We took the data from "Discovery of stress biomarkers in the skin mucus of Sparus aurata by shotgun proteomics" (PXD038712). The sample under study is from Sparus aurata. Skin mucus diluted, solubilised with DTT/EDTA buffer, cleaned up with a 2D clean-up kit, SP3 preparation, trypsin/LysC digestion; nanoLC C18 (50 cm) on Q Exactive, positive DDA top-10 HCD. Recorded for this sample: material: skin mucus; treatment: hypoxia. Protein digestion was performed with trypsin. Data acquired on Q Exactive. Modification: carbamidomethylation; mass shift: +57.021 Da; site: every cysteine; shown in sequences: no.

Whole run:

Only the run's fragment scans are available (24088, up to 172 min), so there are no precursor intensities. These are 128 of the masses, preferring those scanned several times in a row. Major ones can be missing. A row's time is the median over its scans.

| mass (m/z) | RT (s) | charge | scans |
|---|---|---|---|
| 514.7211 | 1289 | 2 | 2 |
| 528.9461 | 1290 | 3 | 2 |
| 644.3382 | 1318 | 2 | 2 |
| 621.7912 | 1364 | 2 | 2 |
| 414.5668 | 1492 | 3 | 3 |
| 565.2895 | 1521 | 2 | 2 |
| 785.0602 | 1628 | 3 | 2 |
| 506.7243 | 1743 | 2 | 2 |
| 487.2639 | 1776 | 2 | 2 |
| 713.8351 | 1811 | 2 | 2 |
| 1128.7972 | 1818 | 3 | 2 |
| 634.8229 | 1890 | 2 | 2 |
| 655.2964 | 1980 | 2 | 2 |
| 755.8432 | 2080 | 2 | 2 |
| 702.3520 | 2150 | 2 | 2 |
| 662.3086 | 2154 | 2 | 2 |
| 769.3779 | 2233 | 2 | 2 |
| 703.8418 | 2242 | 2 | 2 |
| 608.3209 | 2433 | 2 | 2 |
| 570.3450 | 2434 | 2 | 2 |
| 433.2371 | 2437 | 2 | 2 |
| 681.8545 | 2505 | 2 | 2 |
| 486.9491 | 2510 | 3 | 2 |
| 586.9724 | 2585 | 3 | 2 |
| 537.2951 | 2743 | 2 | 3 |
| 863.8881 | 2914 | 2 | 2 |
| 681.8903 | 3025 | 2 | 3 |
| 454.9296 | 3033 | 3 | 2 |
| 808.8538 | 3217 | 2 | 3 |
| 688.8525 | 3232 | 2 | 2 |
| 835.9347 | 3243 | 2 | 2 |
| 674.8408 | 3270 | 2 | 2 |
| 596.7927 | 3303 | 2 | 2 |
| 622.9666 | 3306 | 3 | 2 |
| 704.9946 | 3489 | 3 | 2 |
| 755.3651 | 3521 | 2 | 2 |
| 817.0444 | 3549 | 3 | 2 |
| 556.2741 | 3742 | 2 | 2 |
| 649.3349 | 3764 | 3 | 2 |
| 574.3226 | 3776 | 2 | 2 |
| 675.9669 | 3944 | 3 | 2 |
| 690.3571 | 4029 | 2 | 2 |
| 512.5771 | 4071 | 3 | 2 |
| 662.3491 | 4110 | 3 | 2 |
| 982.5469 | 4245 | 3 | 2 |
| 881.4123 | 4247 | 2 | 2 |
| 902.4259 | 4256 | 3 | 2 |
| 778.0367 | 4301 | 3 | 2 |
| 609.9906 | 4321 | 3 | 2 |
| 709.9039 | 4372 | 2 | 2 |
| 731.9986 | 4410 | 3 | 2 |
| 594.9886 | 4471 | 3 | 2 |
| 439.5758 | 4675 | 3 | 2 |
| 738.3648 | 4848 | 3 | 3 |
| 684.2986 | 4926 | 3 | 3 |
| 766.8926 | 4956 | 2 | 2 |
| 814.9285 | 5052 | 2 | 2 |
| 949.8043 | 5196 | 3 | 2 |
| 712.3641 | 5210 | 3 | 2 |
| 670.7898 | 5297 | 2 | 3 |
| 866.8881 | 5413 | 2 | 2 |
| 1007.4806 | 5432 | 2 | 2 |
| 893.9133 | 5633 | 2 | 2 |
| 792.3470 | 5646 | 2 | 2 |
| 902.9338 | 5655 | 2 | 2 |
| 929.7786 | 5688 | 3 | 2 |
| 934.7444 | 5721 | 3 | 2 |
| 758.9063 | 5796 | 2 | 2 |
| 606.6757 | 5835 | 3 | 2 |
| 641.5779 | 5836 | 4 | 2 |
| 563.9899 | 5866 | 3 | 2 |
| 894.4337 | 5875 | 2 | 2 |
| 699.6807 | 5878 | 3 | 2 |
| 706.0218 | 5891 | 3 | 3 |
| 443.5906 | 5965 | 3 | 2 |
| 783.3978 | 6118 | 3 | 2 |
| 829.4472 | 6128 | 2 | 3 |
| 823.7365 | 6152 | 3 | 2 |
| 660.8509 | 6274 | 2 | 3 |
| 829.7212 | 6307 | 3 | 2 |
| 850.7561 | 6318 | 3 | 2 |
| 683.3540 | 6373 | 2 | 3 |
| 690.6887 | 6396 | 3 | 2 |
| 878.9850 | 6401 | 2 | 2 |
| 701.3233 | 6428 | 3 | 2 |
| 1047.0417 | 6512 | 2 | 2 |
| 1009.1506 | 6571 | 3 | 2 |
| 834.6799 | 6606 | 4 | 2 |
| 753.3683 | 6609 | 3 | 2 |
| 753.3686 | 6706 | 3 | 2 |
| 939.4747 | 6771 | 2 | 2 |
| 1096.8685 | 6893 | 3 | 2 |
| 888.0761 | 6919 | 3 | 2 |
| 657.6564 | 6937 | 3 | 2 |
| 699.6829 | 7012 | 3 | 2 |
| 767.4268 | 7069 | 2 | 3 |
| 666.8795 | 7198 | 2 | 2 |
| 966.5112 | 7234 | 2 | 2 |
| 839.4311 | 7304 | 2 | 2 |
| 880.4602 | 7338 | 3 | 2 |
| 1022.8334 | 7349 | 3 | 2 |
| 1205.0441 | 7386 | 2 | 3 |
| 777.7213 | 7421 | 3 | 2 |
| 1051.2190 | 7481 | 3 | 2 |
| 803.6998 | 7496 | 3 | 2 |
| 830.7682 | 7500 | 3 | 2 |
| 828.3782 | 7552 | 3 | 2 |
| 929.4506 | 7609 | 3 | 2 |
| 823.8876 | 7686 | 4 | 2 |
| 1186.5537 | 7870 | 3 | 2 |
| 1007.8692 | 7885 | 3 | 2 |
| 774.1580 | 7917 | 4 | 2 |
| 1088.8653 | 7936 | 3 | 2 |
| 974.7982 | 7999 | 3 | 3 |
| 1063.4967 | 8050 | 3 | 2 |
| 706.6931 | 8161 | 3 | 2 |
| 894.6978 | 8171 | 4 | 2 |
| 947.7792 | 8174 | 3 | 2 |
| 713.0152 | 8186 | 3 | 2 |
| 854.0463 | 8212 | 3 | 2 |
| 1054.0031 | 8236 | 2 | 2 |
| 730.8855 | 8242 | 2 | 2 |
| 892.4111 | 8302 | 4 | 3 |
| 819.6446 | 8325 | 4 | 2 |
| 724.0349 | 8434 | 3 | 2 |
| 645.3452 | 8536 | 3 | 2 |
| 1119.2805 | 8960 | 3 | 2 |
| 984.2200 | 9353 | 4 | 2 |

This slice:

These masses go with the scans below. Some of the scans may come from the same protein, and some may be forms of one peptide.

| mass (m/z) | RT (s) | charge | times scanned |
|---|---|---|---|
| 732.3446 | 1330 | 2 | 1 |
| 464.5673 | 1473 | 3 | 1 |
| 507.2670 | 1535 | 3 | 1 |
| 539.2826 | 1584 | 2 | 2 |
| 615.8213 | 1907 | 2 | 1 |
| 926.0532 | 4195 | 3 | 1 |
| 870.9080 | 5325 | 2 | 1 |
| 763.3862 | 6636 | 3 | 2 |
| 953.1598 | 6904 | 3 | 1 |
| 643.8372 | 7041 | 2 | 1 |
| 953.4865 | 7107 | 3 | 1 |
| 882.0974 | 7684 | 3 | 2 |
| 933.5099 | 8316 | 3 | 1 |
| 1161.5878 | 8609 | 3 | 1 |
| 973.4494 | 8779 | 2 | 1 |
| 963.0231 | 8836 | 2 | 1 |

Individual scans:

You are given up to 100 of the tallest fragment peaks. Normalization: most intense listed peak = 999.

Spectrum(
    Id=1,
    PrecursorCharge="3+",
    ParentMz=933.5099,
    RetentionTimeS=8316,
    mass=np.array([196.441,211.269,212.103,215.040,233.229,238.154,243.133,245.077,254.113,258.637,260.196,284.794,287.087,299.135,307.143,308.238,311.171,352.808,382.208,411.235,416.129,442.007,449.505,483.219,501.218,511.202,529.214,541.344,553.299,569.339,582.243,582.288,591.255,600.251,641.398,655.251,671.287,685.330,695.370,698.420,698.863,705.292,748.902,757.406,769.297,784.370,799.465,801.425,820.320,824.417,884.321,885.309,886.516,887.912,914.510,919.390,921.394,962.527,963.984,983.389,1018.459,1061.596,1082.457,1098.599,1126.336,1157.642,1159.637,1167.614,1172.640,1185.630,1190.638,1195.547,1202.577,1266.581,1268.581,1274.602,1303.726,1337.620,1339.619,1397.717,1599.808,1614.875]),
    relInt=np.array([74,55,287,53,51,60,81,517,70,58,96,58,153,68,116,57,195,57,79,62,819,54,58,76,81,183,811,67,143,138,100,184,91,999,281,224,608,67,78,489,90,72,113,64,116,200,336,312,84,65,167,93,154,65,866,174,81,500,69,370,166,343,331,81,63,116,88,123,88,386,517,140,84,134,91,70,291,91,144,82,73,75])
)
Best candidate: ADRIITMLPSSPNVIEVYTGPNGILK, high, 99%
Ion assignments:
* 260.196 = y2
* 641.398 = y6
* 698.420 = y7
* 799.465 = y8
* 962.527 = y9
* 1061.596 = y10
* 1190.638 = y11
* 1303.726 = y12
* 569.339 = b5
* 801.425 = b7
* 914.510 = b8
* 1098.599 = b10
* 1185.630 = b11
* 698.863 = b13^2
* 1172.640 = y11-18
* 1167.614 = b11-18
* 541.344 = a5
* 886.516 = a8
* 299.135 = SPN internal
* 311.171 = PNV internal
* 382.208 = PNGI internal
* 483.219 = PSSPN internal
* 553.299 = PNVIE internal
* 582.288 = PSSPNV internal

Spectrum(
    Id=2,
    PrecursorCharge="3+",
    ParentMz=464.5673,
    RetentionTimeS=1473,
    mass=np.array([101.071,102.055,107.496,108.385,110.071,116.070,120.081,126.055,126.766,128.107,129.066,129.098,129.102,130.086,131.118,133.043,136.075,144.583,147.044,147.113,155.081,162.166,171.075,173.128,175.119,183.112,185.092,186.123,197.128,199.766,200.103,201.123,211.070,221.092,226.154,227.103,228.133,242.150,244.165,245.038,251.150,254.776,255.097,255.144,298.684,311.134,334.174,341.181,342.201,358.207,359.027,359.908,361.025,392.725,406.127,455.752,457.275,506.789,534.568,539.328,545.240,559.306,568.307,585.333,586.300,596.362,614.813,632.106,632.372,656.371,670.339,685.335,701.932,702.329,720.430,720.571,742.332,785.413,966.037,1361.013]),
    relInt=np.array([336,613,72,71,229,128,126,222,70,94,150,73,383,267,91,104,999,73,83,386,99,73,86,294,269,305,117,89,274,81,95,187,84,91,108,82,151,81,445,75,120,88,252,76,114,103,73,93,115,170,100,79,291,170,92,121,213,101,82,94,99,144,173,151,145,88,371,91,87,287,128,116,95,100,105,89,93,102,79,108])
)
Best candidate: YGCNLTSPARPR, high, 99%
Ion assignments:
* 175.119 = y1
* 596.362 = y5
* 298.684 = y5^2
* 342.201 = y6^2
* 392.725 = y7^2
* 586.300 = y10^2
* 614.813 = y11^2
* 221.092 = b2
* 255.144 = y2-17
* 133.043 = imm. C(cam)
* 136.075 = imm. Y

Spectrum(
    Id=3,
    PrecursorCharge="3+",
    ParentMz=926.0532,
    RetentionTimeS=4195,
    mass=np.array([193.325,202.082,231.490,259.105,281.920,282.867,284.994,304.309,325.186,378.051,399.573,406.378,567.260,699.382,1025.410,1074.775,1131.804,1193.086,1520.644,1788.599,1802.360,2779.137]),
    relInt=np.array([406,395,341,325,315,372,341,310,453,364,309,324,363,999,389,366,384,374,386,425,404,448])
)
Best candidate: NSGVEFNTEPSTGTQSDACCVMEQK, low, 60%; else other, low, 40%
Ion assignments:
* 1025.410 = y8
* 202.082 = b2
* 259.105 = b3

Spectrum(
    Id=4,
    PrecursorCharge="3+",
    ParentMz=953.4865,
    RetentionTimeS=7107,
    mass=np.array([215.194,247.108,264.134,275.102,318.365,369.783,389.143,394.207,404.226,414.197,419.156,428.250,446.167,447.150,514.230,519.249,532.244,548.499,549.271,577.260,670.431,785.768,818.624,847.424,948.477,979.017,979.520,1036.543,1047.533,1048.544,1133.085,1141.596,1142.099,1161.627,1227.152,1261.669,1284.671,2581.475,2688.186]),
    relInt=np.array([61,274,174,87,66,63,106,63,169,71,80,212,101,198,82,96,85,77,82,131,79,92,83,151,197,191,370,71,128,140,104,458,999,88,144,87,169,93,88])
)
Best candidate: QYN[+0.9840]GIPLDGRPMNIQLVTSQIDTQR, very low, 30%; else other, medium, 70%
Ion assignments:
* 404.226 = y3
* 519.249 = y4
* 847.424 = y7
* 948.477 = y8
* 1047.533 = y9
* 979.017 = y17^2
* 1036.543 = y18^2
* 1141.596 = y20^2
* 577.260 = b5
* 1133.085 = y20-17^2
* 275.102 = b2-17
* 389.143 = b3-18
* 446.167 = b4-18
* 447.150 = b4-17
* 549.271 = b10-18^2
* 264.134 = a2
* 979.520 = y17^2 iso1
* 1048.544 = y9 iso1
* 1142.099 = y20^2 iso1

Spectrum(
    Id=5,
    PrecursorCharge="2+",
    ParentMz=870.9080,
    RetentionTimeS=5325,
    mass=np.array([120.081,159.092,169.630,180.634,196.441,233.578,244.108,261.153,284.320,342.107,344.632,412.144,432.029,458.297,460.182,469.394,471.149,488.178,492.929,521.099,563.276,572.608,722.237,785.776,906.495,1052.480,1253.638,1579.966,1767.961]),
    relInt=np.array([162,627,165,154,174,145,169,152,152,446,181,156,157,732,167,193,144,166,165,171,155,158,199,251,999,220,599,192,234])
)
Best candidate: WGDEPSYPTSYPTLK, fairly high, 90%
Ion assignments:
* 458.297 = y4
* 906.495 = y8
* 1253.638 = y11
* 244.108 = b2
* 488.178 = b4
* 460.182 = a4
* 159.092 = imm. W

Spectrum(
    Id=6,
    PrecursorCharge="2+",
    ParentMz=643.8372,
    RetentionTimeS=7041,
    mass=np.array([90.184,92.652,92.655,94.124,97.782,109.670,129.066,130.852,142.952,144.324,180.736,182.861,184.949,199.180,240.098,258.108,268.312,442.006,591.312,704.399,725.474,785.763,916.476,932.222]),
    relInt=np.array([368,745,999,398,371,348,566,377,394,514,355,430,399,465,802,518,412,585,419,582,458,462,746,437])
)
Best candidate: EQLPDLEALMK, fairly high, 90%
Ion assignments:
* 591.312 = y5
* 704.399 = y6
* 916.476 = y8
* 258.108 = b2
* 240.098 = b2-18

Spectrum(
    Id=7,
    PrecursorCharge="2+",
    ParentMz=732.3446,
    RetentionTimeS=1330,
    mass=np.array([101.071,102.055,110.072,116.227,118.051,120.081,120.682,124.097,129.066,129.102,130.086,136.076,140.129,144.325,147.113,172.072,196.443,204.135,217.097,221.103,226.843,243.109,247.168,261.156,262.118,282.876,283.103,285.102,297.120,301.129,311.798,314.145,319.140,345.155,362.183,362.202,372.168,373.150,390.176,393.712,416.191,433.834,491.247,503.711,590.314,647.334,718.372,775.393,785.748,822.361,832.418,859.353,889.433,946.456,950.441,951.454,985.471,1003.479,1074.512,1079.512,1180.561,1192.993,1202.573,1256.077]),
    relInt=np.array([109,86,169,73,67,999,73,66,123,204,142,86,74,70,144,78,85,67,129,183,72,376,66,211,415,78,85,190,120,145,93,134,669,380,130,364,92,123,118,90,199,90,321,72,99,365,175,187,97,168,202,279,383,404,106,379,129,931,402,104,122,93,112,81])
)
Best candidate: FNGAAGGGGGAGVETGGK, high, 99%
Ion assignments:
* 147.113 = y1
* 204.135 = y2
* 261.156 = y3
* 362.202 = y4
* 491.247 = y5
* 590.314 = y6
* 647.334 = y7
* 718.372 = y8
* 775.393 = y9
* 832.418 = y10
* 889.433 = y11
* 946.456 = y12
* 1003.479 = y13
* 1074.512 = y14
* 1202.573 = y16
* 262.118 = b2
* 319.140 = b3
* 390.176 = b4
* 129.102 = y1-18
* 130.086 = y1-17
* 985.471 = y13-18
* 301.129 = b3-18
* 372.168 = b4-18
* 373.150 = b4-17
* 362.183 = a4
* 101.071 = GA-28 internal
* 129.066 = GA internal
* 172.072 = NG internal
* 243.109 = NGA internal
* 314.145 = NGAA internal
* 102.055 = imm. E
* 120.081 = imm. F

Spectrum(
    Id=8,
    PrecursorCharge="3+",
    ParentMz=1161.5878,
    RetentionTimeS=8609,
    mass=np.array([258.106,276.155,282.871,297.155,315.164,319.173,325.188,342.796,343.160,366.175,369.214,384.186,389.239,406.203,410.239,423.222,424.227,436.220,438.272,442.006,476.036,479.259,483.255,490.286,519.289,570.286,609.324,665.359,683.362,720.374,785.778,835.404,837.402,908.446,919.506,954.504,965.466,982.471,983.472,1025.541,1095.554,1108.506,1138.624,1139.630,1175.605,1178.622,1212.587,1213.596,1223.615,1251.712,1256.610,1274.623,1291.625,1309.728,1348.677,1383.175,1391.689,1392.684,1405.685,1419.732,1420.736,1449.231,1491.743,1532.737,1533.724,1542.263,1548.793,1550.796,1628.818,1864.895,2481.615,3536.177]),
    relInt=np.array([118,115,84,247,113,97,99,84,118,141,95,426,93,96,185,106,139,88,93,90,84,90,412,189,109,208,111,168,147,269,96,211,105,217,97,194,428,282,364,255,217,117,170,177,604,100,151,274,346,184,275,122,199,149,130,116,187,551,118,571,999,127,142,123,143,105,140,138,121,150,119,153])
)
Best candidate: FVAVSHEALALLGLDGEEVQNDPLGPEYLSGSR, fairly high, 90%
Ion assignments:
* 319.173 = y3
* 406.203 = y4
* 519.289 = y5
* 908.446 = y8
* 965.466 = y9
* 1175.605 = y11
* 1532.737 = y14
* 954.504 = b9
* 1025.541 = b10
* 1138.624 = b11
* 1251.712 = b12
* 1256.610 = y24-17^2
* 1348.677 = y26-17^2
* 1392.684 = b27-17^2
* 343.160 = GLDG internal
* 1139.630 = b11 iso1

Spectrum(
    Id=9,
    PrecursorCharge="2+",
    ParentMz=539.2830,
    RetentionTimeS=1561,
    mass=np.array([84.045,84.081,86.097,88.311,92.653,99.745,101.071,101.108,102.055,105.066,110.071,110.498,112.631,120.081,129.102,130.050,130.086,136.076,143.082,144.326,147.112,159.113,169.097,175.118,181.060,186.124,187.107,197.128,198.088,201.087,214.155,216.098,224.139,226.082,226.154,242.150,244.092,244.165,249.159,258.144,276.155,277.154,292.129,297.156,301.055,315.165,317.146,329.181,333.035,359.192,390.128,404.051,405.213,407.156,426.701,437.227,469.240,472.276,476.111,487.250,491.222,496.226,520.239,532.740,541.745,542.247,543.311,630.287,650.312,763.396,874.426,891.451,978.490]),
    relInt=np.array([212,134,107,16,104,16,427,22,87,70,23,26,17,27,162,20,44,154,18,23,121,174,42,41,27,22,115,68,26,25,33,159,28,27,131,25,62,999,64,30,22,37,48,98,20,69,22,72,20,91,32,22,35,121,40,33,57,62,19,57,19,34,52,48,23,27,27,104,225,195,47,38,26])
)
Best candidate: VSQLYQDPK, high, 99%
Ion assignments:
* 147.112 = y1
* 244.165 = y2
* 359.192 = y3
* 487.250 = y4
* 650.312 = y5
* 763.396 = y6
* 891.451 = y7
* 978.490 = y8
* 187.107 = b2
* 315.165 = b3
* 129.102 = y1-18
* 130.086 = y1-17
* 226.154 = y2-18
* 469.240 = y4-18
* 317.146 = y5-17^2
* 874.426 = y7-17
* 437.227 = y7-18^2
* 169.097 = b2-18
* 297.156 = b3-18
* 159.113 = a2
* 198.088 = SQ-18 internal
* 214.155 = QL-28 internal
* 216.098 = SQ internal
* 242.150 = QL internal
* 244.092 = QD internal
* 249.159 = LY-28 internal
* 277.154 = LY internal
* 292.129 = YQ internal
* 329.181 = SQL internal
* 405.213 = QLY internal
* 407.156 = YQD internal
* 520.239 = LYQD internal
* 84.045 = imm. Q-17
* 84.081 = imm. K-17
* 86.097 = imm. L/I
* 101.071 = imm. Q
* 101.108 = imm. K
* 136.076 = imm. Y

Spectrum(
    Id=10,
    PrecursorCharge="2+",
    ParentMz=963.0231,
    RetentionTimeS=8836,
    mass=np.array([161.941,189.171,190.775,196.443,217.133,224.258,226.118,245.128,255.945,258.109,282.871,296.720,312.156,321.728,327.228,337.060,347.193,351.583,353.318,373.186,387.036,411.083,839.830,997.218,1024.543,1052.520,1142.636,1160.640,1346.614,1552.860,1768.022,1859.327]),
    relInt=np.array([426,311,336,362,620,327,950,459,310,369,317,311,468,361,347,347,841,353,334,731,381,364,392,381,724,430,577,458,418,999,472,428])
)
Best candidate: FPQPDVVVAALQEALKAE, fairly high, 90%
Ion assignments:
* 347.193 = y3
* 1142.636 = y11
* 1552.860 = y15
* 245.128 = b2
* 373.186 = b3
* 1024.543 = b10
* 217.133 = a2
* 312.156 = PDV internal

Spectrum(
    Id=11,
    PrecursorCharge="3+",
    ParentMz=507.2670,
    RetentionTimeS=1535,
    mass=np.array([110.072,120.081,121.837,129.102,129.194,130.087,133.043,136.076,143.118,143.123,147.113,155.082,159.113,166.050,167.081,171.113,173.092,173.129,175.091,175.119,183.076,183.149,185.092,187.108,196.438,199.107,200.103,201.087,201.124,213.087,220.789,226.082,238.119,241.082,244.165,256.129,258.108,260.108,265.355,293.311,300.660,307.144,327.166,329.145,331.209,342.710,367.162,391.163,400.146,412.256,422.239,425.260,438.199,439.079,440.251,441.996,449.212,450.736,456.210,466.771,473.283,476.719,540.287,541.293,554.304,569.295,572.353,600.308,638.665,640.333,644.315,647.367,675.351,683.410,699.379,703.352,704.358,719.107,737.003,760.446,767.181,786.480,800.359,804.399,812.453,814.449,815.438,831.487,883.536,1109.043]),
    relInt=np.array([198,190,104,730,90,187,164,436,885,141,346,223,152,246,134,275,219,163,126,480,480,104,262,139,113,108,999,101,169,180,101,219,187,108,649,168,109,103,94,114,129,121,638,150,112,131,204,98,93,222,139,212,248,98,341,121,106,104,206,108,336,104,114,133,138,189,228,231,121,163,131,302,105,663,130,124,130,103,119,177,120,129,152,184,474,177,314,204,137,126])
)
Best candidate: AVENSSTAIAIRCK, fairly high, 90%
Ion assignments:
* 147.113 = y1
* 307.144 = y2
* 647.367 = y5
* 760.446 = y6
* 831.487 = y7
* 466.771 = y8^2
* 675.351 = y12^2
* 171.113 = b2
* 129.102 = y1-18
* 130.087 = y1-17
* 143.118 = a2
* 133.043 = imm. C(cam)
Probably co-isolated: KVINQETYDHIR [z=3] - y1 175.119, y3 425.260, y4 540.287, y5 703.352, y6 804.399

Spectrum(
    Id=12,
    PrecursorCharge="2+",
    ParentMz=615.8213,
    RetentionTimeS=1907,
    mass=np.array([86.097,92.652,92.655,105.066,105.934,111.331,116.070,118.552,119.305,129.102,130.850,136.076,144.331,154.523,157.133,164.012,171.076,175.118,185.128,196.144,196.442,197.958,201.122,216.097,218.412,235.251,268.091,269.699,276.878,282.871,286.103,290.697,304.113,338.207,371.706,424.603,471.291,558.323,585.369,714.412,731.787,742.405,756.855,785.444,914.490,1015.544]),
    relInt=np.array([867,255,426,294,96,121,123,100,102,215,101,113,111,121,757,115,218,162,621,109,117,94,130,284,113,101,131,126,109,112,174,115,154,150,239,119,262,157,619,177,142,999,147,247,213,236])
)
Best candidate: SQTEAEPLTVR, high, 99%
Ion assignments:
* 175.118 = y1
* 585.369 = y5
* 714.412 = y6
* 785.444 = y7
* 914.490 = y8
* 1015.544 = y9
* 216.097 = b2
* 471.291 = y4-17
* 86.097 = imm. L/I

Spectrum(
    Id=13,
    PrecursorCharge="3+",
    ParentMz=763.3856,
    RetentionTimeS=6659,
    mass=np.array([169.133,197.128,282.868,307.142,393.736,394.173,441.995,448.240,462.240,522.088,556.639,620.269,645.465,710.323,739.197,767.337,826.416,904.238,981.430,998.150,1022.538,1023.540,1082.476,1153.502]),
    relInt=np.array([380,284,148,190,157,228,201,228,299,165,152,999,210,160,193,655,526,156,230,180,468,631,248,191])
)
Best candidate: NLLQHGYPVIATDVFPESCK, high, 99%
Ion assignments:
* 307.142 = y2
* 394.173 = y3
* 620.269 = y5
* 767.337 = y6
* 981.430 = y8
* 1082.476 = y9
* 826.416 = b7
* 462.240 = b8^2
* 1022.538 = b9
* 169.133 = PV-28 internal
* 197.128 = PV internal

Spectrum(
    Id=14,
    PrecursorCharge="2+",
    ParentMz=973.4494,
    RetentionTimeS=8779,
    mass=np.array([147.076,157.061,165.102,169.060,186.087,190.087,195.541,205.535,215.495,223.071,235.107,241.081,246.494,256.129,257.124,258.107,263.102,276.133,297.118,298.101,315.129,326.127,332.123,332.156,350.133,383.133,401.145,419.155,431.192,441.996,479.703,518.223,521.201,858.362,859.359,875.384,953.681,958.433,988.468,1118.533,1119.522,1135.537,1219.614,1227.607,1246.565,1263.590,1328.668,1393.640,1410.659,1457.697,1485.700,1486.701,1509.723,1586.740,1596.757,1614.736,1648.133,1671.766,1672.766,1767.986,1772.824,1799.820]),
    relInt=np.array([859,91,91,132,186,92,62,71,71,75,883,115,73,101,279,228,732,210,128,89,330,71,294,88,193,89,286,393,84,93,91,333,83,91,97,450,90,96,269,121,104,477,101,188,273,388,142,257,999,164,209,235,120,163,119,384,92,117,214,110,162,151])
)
Best candidate: DFSSVFQFLREEEGQQ, high, 99%
Ion assignments:
* 147.076 = y1
* 332.156 = y3
* 875.384 = y7
* 988.468 = y8
* 1135.537 = y9
* 1263.590 = y10
* 1410.659 = y11
* 1509.723 = y12
* 1596.757 = y13
* 263.102 = b2
* 350.133 = b3
* 958.433 = b8
* 1227.607 = b10
* 1485.700 = b12
* 1614.736 = b13
* 1671.766 = b14
* 1799.820 = b15
* 257.124 = y2-18
* 258.107 = y2-17
* 315.129 = y3-17
* 858.362 = y7-17
* 1246.565 = y10-17
* 1393.640 = y11-17
* 332.123 = b3-18
* 419.155 = b4-18
* 518.223 = b5-18
* 235.107 = a2
* 1457.697 = a12
* 1586.740 = a13
* 186.087 = GQ internal
* 276.133 = FQ internal
* 859.359 = y7-17 iso1
* 1486.701 = b12 iso1
* 1672.766 = b14 iso1

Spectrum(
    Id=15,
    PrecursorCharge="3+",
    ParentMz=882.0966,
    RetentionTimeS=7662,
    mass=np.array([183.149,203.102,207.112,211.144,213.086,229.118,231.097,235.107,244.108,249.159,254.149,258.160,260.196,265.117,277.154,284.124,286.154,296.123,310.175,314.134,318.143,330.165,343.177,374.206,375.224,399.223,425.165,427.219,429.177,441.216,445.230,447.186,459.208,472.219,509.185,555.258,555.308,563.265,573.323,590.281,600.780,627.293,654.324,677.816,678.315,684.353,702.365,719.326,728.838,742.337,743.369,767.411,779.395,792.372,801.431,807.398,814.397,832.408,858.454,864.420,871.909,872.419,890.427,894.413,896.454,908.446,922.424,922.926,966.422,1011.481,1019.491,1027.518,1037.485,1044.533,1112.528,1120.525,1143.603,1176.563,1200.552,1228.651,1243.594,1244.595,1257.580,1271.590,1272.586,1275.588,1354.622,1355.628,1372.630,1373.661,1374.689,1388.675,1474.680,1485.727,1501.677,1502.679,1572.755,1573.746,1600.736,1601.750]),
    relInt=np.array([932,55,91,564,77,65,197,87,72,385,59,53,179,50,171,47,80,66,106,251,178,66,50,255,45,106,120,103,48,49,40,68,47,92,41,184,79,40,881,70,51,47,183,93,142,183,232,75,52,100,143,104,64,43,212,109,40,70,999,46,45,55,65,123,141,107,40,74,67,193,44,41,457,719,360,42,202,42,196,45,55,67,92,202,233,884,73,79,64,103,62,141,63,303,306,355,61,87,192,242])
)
Best candidate: FSSDRTITEYATEVWGVEPTDLK, high, 99%
Ion assignments:
* 260.196 = y2
* 375.224 = y3
* 573.323 = y5
* 702.365 = y6
* 801.431 = y7
* 858.454 = y8
* 1044.533 = y9
* 1143.603 = y10
* 235.107 = b2
* 807.398 = b7
* 908.446 = b8
* 1037.485 = b9
* 1200.552 = b10
* 600.780 = b10^2
* 1271.590 = b11
* 1372.630 = b12
* 1501.677 = b13
* 1600.736 = b14
* 922.424 = b16^2
* 555.308 = y5-18
* 684.353 = y6-18
* 343.177 = y6-17^2
* 890.427 = b8-18
* 627.293 = b11-18^2
* 1354.622 = b12-18
* 677.816 = b12-18^2
* 742.337 = b13-18^2
* 207.112 = a2
* 1243.594 = a11
* 1572.755 = a14
* 203.102 = TE-28 internal
* 213.086 = TE-18 internal
* 229.118 = EV internal
* 231.097 = TE internal
* 244.108 = WG internal
* 258.160 = VW-28 internal
* 286.154 = VW internal
* 296.123 = PTD-18 internal
* 314.134 = PTD internal
* 330.165 = TEV internal
* 427.219 = VEPT internal
* 445.230 = TITE internal
* 472.219 = EVWG internal
* 678.315 = b12-18^2 iso1
* 922.926 = b16^2 iso1
* 1244.595 = a11 iso1
* 1272.586 = b11 iso1
* 1355.628 = b12-18 iso1
* 1502.679 = b13 iso1
* 1573.746 = a14 iso1
* 1601.750 = b14 iso1

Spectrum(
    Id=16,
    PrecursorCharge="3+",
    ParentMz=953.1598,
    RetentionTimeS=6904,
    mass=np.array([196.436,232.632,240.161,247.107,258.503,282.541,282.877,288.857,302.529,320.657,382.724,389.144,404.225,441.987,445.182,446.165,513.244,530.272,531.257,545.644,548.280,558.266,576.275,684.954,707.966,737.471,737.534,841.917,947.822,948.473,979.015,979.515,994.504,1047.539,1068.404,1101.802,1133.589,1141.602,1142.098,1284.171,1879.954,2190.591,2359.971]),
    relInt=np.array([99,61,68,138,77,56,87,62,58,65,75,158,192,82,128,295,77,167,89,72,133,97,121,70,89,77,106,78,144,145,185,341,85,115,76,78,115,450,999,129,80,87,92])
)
Best candidate: QYNGIPLDGRPMNIQLVTSQIDTQR, low, 60%; else other, low, 40%
Ion assignments:
* 404.225 = y3
* 948.473 = y8
* 1047.539 = y9
* 979.015 = y17^2
* 1141.602 = y20^2
* 576.275 = b5
* 389.144 = b3-17
* 445.182 = b4-18
* 446.165 = b4-17
* 558.266 = b5-18
* 548.280 = a5
* 979.515 = y17^2 iso1
* 1142.098 = y20^2 iso1

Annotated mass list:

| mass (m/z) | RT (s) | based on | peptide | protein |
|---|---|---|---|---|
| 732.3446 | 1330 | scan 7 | FNGAAGGGGGAGVETGGK | ALYREF |
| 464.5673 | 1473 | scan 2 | YGCNLTSPARPR | RNF31 |
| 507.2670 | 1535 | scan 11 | AVENSSTAIAIRCK | PSMA3 |
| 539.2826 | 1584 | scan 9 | VSQLYQDPK | PYGL |
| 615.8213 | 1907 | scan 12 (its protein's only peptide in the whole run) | SQTEAEPLTVR | ECHDC3 (rests on one peptide) |
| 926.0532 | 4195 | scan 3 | NSGVEFNTEPSTGTQSDACCVMEQK (uncertain) | RNF31, if the peptide is right |
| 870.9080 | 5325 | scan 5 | WGDEPSYPTSYPTLK | thrap3b |
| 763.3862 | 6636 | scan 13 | NLLQHGYPVIATDVFPESCK | HIBADH |
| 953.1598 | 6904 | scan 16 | QYNGIPLDGRPMNIQLVTSQIDTQR (uncertain) | ALYREF, if the peptide is right |
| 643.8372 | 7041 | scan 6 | EQLPDLEALMK | GLOD4 |
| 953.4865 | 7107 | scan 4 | QYN[+0.9840]GIPLDGRPMNIQLVTSQIDTQR (only a guess) | ALYREF, if the peptide is right |
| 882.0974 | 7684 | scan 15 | FSSDRTITEYATEVWGVEPTDLK | PYGL |
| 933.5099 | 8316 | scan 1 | ADRIITMLPSSPNVIEVYTGPNGILK | HIBADH |
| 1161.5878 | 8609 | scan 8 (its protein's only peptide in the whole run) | FVAVSHEALALLGLDGEEVQNDPLGPEYLSGSR | SELENOO (rests on one peptide) |
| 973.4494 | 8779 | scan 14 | DFSSVFQFLREEEGQQ | HIBADH |
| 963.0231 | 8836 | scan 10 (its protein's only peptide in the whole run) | FPQPDVVVAALQEALKAE | Selenoprotein H (A0A671UXY9) (rests on one peptide) |

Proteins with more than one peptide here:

- Scans 1, 13 and 14: 3 peptides of 3-hydroxyisobutyrate dehydrogenase (HIBADH, A0A671UV77). These scans cover residues 50-69, 89-114 and 315-330 of its 330 residues.
- Scans 9 and 15: 2 peptides of Alpha-1,4 glucan phosphorylase (PYGL, A0A671WEA0). These scans cover residues 786-794 and 810-832 of its 853 residues.